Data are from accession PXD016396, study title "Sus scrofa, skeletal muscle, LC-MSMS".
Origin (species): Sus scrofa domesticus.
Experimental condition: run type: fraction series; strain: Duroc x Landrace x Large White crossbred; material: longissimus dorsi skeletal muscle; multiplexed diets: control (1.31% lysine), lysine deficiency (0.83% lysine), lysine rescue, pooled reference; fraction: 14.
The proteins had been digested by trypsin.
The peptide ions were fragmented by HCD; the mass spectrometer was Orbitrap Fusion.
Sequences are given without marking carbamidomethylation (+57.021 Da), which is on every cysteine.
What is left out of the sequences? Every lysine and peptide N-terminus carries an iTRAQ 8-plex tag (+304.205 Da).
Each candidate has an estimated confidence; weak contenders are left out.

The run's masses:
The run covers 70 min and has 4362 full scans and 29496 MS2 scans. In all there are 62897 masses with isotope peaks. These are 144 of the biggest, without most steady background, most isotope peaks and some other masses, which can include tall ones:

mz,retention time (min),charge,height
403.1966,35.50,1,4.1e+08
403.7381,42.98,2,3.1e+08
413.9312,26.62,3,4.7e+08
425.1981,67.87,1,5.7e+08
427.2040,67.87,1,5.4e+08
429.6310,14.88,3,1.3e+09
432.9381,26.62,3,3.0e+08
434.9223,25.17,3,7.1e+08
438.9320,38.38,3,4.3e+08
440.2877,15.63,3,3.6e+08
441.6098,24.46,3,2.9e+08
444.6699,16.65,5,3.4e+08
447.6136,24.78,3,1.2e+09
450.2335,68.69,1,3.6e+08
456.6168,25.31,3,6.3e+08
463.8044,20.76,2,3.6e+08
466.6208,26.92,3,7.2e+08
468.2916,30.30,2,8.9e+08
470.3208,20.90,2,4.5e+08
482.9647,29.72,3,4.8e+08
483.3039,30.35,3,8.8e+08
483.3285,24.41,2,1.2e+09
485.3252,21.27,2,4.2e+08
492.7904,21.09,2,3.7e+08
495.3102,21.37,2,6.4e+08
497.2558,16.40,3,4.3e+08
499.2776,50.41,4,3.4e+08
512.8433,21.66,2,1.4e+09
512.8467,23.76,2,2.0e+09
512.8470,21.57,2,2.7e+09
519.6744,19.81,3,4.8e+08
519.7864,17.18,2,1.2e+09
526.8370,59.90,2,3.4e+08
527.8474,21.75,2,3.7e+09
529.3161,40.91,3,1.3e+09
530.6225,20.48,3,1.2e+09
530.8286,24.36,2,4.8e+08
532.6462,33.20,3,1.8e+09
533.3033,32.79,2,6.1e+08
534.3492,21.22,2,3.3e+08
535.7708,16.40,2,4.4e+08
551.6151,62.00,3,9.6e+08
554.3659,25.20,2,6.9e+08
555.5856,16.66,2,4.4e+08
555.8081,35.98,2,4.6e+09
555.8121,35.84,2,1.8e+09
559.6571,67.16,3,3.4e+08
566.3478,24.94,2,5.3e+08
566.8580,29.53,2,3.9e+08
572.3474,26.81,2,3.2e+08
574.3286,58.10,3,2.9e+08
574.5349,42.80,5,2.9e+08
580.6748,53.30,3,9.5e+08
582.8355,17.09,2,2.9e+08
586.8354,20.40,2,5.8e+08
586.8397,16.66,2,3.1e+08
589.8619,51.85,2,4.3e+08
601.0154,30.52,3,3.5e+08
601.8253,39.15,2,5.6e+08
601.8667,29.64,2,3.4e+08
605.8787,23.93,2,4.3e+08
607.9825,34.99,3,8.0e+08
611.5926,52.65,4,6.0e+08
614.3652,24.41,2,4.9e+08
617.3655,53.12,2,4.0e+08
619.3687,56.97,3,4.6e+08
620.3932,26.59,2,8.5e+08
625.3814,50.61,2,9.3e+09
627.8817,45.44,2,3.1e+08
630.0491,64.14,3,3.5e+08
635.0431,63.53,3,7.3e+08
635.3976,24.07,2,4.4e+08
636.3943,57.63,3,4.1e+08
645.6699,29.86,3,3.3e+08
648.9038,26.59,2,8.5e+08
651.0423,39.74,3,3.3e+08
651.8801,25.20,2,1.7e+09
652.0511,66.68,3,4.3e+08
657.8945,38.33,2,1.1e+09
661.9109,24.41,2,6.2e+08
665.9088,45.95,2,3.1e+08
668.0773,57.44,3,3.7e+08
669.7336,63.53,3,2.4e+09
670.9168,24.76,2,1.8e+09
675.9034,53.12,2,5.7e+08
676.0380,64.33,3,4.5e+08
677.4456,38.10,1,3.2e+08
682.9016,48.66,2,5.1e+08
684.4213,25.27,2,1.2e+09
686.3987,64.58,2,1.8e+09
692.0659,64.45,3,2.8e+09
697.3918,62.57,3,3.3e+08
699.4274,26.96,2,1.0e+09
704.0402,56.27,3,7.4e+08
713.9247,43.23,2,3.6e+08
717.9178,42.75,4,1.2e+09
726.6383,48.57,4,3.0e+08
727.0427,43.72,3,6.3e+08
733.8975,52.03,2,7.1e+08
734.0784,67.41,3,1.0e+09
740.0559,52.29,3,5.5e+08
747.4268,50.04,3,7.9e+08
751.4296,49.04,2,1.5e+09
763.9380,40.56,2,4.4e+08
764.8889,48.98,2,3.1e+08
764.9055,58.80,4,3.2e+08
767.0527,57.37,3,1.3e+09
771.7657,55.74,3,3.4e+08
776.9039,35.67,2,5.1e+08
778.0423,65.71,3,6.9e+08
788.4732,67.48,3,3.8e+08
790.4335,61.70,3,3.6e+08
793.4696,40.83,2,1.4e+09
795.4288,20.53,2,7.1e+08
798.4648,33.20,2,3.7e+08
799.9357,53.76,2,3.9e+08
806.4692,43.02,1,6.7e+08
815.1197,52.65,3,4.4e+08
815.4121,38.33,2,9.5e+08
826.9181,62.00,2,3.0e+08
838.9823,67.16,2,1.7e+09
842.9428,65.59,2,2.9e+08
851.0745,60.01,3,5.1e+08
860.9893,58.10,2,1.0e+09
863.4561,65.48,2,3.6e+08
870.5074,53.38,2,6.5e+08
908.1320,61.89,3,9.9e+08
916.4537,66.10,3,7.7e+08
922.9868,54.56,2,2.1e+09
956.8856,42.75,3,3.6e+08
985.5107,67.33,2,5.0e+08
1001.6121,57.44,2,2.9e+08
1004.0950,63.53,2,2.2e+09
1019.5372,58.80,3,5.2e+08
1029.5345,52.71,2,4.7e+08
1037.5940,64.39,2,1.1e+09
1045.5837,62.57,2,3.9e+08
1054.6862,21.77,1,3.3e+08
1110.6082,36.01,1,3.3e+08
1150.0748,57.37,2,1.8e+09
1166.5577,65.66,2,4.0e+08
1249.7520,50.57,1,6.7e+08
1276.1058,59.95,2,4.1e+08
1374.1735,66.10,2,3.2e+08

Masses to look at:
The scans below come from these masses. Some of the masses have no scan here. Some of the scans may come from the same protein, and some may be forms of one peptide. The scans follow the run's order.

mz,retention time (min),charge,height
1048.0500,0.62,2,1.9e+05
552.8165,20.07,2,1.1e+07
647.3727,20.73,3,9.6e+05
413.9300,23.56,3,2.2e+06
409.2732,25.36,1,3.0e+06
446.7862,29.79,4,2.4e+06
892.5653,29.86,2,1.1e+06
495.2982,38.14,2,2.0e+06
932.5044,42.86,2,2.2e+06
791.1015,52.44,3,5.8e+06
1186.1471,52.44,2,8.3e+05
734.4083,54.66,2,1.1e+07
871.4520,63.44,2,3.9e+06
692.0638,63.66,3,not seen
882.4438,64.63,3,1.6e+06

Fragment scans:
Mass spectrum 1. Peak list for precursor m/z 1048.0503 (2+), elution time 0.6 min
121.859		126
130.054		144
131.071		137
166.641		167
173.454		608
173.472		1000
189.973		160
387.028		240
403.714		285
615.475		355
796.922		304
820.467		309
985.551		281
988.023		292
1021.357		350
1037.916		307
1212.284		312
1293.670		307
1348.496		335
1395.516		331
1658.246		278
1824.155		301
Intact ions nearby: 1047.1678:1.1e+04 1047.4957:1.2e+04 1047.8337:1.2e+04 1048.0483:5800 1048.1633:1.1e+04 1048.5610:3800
ID: unknown

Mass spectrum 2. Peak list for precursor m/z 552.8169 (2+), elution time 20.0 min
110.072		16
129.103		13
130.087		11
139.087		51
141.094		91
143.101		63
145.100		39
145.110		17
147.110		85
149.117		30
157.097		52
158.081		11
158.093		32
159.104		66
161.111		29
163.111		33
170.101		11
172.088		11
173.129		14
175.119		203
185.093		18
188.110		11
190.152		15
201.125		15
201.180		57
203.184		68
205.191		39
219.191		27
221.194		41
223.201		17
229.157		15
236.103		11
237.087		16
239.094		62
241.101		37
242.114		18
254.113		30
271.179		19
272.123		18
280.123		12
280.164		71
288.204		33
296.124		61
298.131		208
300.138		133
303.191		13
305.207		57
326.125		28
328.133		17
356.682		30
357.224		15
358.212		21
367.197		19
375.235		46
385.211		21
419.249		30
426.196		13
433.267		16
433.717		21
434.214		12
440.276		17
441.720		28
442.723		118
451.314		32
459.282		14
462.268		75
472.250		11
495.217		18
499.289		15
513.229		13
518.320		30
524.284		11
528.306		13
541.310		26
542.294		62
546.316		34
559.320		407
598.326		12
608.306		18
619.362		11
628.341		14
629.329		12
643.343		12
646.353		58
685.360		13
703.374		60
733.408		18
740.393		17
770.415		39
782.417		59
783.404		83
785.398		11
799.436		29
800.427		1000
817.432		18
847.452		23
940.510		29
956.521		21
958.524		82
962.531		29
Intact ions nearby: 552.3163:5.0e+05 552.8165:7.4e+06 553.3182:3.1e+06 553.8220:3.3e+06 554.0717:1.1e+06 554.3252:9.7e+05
ID: PGSPSSIR - 99%
From: Myosin-binding protein H (A0A8D1W4V3)
Marked peaks: 158.09 [y1-NH3], 175.12 [y1], 242.11 [internal GSP], 254.11 [internal SPS-H2O], 271.18 [y2-NH3], 272.12 [internal SPS], 280.16 [y5²⁺], 288.20 [y2], 357.22 [y3-H2O], 358.21 [y3-NH3], 375.24 [y3], 385.21 [internal PSSI], 462.27 [y4], 518.32 [a3], 528.31 [b3-H2O], 541.31 [y5-H2O], 542.29 [y5-NH3], 546.32 [b3], 559.32 [y5], 628.34 [y6-H2O], 629.33 [y6-NH3], 646.35 [y6], 685.36 [y7-H2O], 703.37 [y7], 817.43 [b6]

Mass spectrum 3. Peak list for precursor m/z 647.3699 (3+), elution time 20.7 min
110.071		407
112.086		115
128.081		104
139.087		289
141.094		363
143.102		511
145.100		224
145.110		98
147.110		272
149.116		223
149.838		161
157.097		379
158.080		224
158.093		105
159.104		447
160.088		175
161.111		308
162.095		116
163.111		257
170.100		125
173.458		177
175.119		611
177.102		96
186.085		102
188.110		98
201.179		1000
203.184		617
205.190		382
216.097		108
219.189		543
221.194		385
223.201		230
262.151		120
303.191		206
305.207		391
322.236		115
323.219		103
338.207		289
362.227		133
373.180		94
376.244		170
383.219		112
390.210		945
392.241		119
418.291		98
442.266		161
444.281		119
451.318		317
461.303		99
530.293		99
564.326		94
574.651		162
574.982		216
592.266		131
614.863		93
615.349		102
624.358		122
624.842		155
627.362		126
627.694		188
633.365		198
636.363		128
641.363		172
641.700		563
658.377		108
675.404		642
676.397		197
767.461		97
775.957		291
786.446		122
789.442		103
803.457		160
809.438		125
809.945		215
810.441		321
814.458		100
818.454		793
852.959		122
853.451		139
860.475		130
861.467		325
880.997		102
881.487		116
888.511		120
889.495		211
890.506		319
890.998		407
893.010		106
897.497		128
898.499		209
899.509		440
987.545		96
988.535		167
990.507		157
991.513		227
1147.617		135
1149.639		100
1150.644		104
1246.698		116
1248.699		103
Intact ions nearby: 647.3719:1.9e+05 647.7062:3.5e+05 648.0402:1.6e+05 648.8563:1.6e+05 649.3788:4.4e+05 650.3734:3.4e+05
ID: RVDQLKSDQSR - 98%
From: Keratin, type II cytoskeletal 1 (KRT1, P04264, Homo sapiens) (or a close relative), a common contaminant
Marked peaks: 112.09 [imm(R-NH3)], 158.09 [y1-NH3], 175.12 [y1], 262.15 [y2], 338.21 [b3²⁺], 373.18 [y3-NH3], 390.21 [y3], 592.27 [y5], 624.36 [y8-H2O²⁺], 624.84 [y8-NH3²⁺], 633.37 [y8²⁺], 641.36 [p-H2O³⁺], 641.70 [p-NH3³⁺], 658.38 [b3-NH3], 675.40 [b3], 775.96 [b8²⁺], 786.45 [b4-NH3], 803.46 [b4], 899.51 [b5-NH3], 1248.70 [y8-NH3]

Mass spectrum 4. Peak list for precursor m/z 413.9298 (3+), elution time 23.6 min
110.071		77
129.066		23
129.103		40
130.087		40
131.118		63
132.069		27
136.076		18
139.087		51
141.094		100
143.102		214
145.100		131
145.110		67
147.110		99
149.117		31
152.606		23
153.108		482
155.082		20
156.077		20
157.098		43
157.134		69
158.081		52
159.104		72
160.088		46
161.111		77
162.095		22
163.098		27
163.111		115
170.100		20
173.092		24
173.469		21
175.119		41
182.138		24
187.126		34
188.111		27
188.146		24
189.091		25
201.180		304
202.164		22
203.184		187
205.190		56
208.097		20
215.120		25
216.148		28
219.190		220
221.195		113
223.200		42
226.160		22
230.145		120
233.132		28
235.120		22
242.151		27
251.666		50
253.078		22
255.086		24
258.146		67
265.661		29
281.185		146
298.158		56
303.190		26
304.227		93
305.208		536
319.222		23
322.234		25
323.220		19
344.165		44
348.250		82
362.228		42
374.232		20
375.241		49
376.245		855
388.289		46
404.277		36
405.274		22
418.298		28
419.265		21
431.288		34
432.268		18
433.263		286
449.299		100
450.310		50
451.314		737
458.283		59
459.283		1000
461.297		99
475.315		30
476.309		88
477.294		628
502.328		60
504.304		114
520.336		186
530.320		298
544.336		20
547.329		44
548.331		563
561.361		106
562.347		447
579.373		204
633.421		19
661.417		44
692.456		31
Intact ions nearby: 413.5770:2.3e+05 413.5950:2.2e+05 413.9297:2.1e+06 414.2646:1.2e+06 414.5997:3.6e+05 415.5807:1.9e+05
ID: no confident match

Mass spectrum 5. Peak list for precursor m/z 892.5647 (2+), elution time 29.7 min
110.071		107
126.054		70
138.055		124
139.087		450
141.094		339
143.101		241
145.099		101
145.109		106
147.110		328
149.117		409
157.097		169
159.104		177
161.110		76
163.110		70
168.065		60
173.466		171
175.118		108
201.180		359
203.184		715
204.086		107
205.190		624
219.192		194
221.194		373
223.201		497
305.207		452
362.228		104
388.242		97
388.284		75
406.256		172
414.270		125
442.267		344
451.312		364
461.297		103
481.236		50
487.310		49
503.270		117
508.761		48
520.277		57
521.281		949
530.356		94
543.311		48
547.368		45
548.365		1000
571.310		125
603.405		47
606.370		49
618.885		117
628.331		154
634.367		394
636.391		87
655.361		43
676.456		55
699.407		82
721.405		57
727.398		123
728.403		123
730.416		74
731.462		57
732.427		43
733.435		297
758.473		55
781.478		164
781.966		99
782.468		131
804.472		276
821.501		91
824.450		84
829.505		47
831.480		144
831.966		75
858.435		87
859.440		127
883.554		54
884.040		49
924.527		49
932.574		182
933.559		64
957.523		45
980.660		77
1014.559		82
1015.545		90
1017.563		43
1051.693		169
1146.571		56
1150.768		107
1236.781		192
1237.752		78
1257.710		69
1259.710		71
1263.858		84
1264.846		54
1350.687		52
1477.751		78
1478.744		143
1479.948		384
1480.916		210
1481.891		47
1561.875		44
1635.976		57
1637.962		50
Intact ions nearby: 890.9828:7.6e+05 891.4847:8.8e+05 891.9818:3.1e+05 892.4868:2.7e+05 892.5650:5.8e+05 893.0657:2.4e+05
ID: TDIVAKPK - 99%
From: Myosin-binding protein H (A0A8D1W4V3)
Marked peaks: 305.21 [whole tag], 406.26 [b1], 451.31 [y1], 503.27 [b2-H2O], 521.28 [b2], 530.36 [y2-H2O], 548.37 [y2], 603.41 [internal VAK], 606.37 [a3], 618.89 [b6²⁺], 634.37 [b3], 733.44 [b4], 804.47 [b5], 883.55 [p-H2O²⁺], 884.04 [p-NH3²⁺], 980.66 [y3], 1051.69 [y4], 1150.77 [y5], 1236.78 [b6], 1263.86 [y6]

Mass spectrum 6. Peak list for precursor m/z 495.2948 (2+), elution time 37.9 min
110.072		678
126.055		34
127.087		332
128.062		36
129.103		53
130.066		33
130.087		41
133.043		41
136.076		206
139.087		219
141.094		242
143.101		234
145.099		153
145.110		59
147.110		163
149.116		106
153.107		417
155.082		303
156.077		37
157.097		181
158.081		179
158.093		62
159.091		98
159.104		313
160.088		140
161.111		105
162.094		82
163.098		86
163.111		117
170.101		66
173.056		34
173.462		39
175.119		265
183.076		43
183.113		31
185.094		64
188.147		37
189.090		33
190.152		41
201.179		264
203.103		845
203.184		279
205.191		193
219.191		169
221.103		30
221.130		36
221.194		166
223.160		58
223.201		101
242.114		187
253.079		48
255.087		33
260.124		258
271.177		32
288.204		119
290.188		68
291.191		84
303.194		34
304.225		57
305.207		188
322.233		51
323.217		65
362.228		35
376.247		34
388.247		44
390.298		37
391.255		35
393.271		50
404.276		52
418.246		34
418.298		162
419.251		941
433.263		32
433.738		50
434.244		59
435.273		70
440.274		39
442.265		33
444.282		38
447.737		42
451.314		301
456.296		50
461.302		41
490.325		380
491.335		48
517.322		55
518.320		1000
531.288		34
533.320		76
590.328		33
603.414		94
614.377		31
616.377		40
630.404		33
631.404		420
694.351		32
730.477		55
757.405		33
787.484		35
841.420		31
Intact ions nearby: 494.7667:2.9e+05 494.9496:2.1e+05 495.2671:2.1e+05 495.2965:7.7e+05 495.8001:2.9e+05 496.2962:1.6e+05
ID: NVIVGPS - 95%
From: Protein-glutamine gamma-glutamyltransferase 2 (TGM2, A0A0B8RZZ6)
Marked peaks: 185.09 [y2-H2O], 203.10 [y2], 242.11 [y3-H2O], 260.12 [y3], 391.26 [a1], 419.25 [b1], 490.33 [a2], 518.32 [b2], 603.41 [a3], 614.38 [b3-NH3], 631.40 [b3], 730.48 [b4], 787.48 [b5]

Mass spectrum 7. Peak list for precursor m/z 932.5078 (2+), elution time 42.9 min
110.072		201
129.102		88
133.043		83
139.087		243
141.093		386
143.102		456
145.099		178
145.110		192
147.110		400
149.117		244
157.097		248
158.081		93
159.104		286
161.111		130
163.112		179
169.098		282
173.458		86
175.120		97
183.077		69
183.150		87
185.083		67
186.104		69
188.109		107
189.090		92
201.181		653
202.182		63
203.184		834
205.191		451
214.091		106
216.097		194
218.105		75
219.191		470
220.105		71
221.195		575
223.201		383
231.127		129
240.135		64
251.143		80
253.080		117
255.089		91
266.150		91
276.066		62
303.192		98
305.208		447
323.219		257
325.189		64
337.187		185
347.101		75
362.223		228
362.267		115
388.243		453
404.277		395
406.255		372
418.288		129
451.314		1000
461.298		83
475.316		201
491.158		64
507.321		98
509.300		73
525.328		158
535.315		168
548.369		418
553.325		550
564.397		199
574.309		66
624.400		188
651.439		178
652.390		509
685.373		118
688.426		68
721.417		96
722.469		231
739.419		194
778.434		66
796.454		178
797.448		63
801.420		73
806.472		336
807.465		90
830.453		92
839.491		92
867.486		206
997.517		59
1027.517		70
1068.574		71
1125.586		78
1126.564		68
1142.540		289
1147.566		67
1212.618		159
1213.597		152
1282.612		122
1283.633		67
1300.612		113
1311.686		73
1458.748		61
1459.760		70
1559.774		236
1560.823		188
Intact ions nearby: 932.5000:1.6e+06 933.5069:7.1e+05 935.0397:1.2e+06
ID: TFVSGACDASIK - 99%
From: Guanine nucleotide-binding protein G(I)/G(S)/G(T) subunit beta-2 (A0A480ZG01)
Marked peaks: 133.04 [imm(C(cam))], 216.10 [internal SGA], 347.10 [internal ACD], 406.26 [b1], 451.31 [y1], 525.33 [a2], 535.32 [b2-H2O], 553.33 [b2], 564.40 [y2], 624.40 [a3], 651.44 [y3], 652.39 [b3], 721.42 [b4-H2O], 722.47 [y4], 739.42 [b4], 778.43 [b5-H2O], 796.45 [b5], 839.49 [a6], 867.49 [b6], 997.52 [y6], 1027.52 [b7], 1068.57 [y7], 1125.59 [y8], 1142.54 [b8], 1212.62 [y9], 1213.60 [b9], 1282.61 [b10-H2O], 1300.61 [b10], 1311.69 [y10], 1458.75 [y11], 1459.76 [y11+i]

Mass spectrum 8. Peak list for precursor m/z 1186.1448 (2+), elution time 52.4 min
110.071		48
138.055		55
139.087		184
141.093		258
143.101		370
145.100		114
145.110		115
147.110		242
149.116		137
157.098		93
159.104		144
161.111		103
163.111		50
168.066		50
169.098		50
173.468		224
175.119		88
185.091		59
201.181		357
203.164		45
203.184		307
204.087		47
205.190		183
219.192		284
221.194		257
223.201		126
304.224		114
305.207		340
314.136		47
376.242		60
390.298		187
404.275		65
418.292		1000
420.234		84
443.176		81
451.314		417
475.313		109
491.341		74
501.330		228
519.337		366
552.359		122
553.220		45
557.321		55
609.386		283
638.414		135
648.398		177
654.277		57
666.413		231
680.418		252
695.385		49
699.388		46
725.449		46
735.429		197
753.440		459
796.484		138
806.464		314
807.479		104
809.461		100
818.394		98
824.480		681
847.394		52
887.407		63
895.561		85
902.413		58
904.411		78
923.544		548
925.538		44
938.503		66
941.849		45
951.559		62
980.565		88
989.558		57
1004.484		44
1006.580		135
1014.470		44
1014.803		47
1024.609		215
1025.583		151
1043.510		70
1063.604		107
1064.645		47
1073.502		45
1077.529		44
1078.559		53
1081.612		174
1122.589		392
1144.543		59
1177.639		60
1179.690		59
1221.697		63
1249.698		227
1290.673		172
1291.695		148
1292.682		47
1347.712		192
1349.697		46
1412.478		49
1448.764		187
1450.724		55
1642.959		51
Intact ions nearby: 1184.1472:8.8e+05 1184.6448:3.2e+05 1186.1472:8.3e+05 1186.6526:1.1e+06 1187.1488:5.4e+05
ID: LTFSAVTGPAPSEEAGTK - 99%
From: Protein-glutamine gamma-glutamyltransferase 2 (TGM2, A0A0B8RZZ6)
Marked peaks: 157.10 [internal PS-CO], 169.10 [internal PA], 185.09 [internal PS], 390.30 [a1], 418.29 [b1], 443.18 [internal PSEE], 451.31 [y1], 491.34 [a2], 501.33 [b2-H2O], 519.34 [b2], 552.36 [y2], 609.39 [y3], 638.41 [a3], 648.40 [b3-H2O], 666.41 [b3], 680.42 [y4], 725.45 [a4], 735.43 [b4-H2O], 753.44 [b4], 796.48 [a5], 806.46 [b5-H2O], 809.46 [y5], 824.48 [b5], 923.54 [b6], 938.50 [y6], 1006.58 [b7-H2O], 1024.61 [b7], 1063.60 [b8-H2O], 1081.61 [b8], 1122.59 [y8], 1177.64 [p-NH3²⁺], 1249.70 [b10], 1290.67 [y10], 1347.71 [y11], 1448.76 [y12]

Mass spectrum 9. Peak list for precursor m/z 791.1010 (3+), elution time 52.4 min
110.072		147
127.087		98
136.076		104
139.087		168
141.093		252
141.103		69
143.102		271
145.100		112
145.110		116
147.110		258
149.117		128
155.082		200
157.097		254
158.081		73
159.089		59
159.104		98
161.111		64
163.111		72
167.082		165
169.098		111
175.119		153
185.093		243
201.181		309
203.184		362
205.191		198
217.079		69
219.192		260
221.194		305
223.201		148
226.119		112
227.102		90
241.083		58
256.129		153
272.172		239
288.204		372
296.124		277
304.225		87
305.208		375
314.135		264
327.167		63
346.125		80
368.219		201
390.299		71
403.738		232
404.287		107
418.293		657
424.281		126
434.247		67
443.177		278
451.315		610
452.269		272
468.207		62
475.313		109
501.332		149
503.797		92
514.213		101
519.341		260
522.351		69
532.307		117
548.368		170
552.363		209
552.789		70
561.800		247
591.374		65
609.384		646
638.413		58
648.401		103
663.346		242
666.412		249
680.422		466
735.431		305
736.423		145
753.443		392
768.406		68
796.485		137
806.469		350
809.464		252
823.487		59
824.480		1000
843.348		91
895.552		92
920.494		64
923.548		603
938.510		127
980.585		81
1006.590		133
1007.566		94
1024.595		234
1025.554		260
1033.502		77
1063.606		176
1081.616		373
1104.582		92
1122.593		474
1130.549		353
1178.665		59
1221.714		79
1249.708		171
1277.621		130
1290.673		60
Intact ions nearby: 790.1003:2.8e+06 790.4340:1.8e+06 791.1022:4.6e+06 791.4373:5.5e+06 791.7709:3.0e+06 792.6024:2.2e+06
The same neutral mass as scan 8, in a different charge state and at about the same time. Shared peaks include that scan's y1, y2, y3, y4, y5, y6, y8 and y10.
ID: LTFSAVTGPAPSEEAGTK - 99%
From: Protein-glutamine gamma-glutamyltransferase 2 (TGM2, A0A0B8RZZ6)
Marked peaks: 127.09 [internal GP-CO], 141.10 [internal PA-CO], 155.08 [internal GP], 157.10 [internal PS-CO], 167.08 [internal PS-H2O], 169.10 [internal PA], 185.09 [internal PS], 217.08 [internal SE], 226.12 [internal GPA], 256.13 [internal TGP], 296.12 [internal PSE-H2O], 314.14 [internal PSE], 327.17 [internal TGPA], 346.13 [internal SEE], 390.30 [a1], 418.29 [b1], 443.18 [internal PSEE], 451.32 [y1], 501.33 [b2-H2O], 514.21 [internal PSEEA], 519.34 [b2], 552.36 [y2], 552.79 [y8-H2O²⁺], 561.80 [y8²⁺], 591.37 [y3-H2O], 609.38 [y3], 638.41 [a3], 648.40 [b3-H2O], 666.41 [b3], 680.42 [y4], 735.43 [b4-H2O], 753.44 [b4], 796.49 [a5], 806.47 [b5-H2O], 809.46 [y5], 824.48 [b5], 895.55 [a6], 920.49 [y6-H2O], 923.55 [b6], 938.51 [y6], 1006.59 [b7-H2O], 1024.60 [b7], 1063.61 [b8-H2O], 1081.62 [b8], 1104.58 [y8-H2O], 1122.59 [y8], 1178.67 [b9], 1221.71 [a10], 1249.71 [b10], 1290.67 [y10]

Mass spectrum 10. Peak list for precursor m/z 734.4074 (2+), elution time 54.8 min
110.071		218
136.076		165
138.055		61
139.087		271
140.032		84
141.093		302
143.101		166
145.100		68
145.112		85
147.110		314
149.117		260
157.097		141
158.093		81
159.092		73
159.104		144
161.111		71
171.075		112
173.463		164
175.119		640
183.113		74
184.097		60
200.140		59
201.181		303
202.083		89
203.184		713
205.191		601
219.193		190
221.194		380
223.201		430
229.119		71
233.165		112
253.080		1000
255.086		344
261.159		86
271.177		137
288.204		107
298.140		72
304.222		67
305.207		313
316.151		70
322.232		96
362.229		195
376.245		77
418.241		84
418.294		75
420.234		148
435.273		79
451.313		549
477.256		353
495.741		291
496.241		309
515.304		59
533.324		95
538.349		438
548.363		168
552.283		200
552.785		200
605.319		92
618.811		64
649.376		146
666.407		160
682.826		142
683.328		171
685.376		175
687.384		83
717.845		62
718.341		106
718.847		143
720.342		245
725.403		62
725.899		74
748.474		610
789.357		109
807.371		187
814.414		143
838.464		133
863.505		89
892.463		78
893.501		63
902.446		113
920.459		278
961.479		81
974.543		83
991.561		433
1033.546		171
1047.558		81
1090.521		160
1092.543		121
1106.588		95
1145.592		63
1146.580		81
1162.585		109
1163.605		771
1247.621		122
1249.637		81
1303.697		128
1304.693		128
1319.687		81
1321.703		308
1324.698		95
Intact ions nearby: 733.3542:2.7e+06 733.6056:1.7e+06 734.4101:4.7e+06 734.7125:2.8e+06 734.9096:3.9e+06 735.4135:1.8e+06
ID: GDQDSILFIR - 99%
From: Myosin-binding protein H (A0A8D1W4V3)
Marked peaks: 158.09 [y1-NH3], 175.12 [y1], 271.18 [y2-NH3], 288.20 [y2], 298.14 [internal DSI-H2O], 316.15 [internal DSI], 362.23 [b1], 418.24 [y3-NH3], 435.27 [y3], 477.26 [b2], 548.36 [y4], 605.32 [b3], 720.34 [b4], 725.40 [p-H2O²⁺], 725.90 [p-NH3²⁺], 748.47 [y6], 789.36 [b5-H2O], 807.37 [b5], 863.51 [y7], 902.45 [b6-H2O], 920.46 [b6], 974.54 [y8-NH3], 991.56 [y8], 1033.55 [b7], 1106.59 [y9], 1162.59 [b8-H2O], 1163.61 [b8-NH3]

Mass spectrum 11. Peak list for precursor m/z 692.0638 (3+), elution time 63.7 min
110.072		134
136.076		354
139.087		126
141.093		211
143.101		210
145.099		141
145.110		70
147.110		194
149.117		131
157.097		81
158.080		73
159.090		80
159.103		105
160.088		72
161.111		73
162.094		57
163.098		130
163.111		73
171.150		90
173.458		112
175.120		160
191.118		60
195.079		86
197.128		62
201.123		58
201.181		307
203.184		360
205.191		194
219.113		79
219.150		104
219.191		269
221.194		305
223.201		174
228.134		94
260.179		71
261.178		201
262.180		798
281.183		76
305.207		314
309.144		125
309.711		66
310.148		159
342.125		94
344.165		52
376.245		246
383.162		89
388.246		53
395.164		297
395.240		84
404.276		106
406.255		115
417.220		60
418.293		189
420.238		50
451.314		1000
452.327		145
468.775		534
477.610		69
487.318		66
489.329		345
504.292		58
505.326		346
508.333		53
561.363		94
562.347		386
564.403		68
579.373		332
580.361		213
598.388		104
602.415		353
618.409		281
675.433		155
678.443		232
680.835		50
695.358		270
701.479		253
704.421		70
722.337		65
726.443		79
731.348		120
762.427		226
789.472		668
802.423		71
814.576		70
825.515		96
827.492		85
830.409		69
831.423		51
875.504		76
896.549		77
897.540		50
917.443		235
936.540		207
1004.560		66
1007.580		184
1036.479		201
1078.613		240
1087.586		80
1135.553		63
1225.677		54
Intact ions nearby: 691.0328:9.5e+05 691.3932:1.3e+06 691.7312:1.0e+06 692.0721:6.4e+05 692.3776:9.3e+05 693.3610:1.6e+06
ID: ALIVLNNLSVNAENQR picked at isotope +2 - 85%
From: Armadillo repeat-containing X-linked protein 3 (ARMCX3, A0A287BGW5)
Marked peaks: 175.12 [y1], 376.25 [b1], 417.22 [y3], 489.33 [b2], 602.42 [b3], 701.48 [b4], 731.35 [y6], 814.58 [b5], 830.41 [y7], 917.44 [y8]

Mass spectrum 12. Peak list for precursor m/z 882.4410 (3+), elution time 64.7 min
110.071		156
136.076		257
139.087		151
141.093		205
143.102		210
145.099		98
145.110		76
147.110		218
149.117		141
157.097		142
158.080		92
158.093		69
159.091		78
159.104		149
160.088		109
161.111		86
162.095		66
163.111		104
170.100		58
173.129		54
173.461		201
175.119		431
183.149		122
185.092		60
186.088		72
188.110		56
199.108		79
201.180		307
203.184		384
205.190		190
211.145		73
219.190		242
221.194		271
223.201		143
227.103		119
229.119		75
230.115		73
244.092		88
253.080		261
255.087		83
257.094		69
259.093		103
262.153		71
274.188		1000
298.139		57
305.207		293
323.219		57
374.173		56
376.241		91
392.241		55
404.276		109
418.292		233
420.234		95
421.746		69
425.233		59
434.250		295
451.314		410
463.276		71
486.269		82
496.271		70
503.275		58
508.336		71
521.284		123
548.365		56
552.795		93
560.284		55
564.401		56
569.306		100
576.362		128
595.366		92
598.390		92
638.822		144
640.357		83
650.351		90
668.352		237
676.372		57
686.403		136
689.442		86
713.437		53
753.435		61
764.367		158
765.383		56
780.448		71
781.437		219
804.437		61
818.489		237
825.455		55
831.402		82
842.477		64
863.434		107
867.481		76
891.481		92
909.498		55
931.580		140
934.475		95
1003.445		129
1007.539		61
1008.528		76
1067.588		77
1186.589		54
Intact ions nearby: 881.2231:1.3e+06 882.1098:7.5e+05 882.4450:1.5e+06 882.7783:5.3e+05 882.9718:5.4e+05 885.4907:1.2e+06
ID: ESFLPEFVN[Deamidated]GDFDSIRPDVR picked at isotope +1 - 90%
From: Thiamin pyrophosphokinase 1 (TPK1, A0A8D1PDS6)
Marked peaks: 158.09 [y1-NH3], 175.12 [y1], 274.19 [y2], 374.17 [internal PEF], 421.75 [y7²⁺], 434.25 [b1], 486.27 [y4], 503.28 [b2-H2O], 521.28 [b2], 552.80 [y9²⁺], 638.82 [y11²⁺], 640.36 [a3], 650.35 [b3-H2O], 668.35 [b3], 781.44 [b4], 825.46 [y7-NH3], 842.48 [y7], 1007.54 [b6]

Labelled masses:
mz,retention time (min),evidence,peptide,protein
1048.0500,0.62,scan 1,unlabelled,-
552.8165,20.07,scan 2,PGSPSSIR,Myosin-binding protein H (A0A8D1W4V3)
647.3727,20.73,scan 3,RVDQLKSDQSR,"KRT1 of Homo sapiens (or a close relative), a contaminant"
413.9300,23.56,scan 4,unlabelled,-
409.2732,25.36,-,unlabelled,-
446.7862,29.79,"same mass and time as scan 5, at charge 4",TDIVAKPK,Myosin-binding protein H (A0A8D1W4V3)
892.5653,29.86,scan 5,TDIVAKPK,Myosin-binding protein H (A0A8D1W4V3)
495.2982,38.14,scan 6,NVIVGPS,TGM2
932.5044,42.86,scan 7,TFVSGACDASIK,Guanine nucleotide-binding protein G(I)/G(S)/G(T) subunit beta-2 (A0A480ZG01)
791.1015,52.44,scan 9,LTFSAVTGPAPSEEAGTK,TGM2
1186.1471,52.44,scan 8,LTFSAVTGPAPSEEAGTK,TGM2
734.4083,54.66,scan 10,GDQDSILFIR,Myosin-binding protein H (A0A8D1W4V3)
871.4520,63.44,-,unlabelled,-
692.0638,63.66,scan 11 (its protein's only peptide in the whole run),ALIVLNNLSVNAENQR picked at isotope +2,ARMCX3 (rests on one peptide)
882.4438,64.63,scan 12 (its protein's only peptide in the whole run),ESFLPEFVN[Deamidated]GDFDSIRPDVR picked at isotope +1,TPK1 (rests on one peptide)

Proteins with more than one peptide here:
- Scans 2, 5 and 10: 3 peptides of Myosin-binding protein H (A0A8D1W4V3). These scans cover residues 259-268, 301-308 and 398-405 of its 515 residues.
- Scans 6, 8 and 9: 2 peptides of Protein-glutamine gamma-glutamyltransferase 2 (TGM2, A0A0B8RZZ6). These scans cover residues 57-74 and 681-687 of its 687 residues.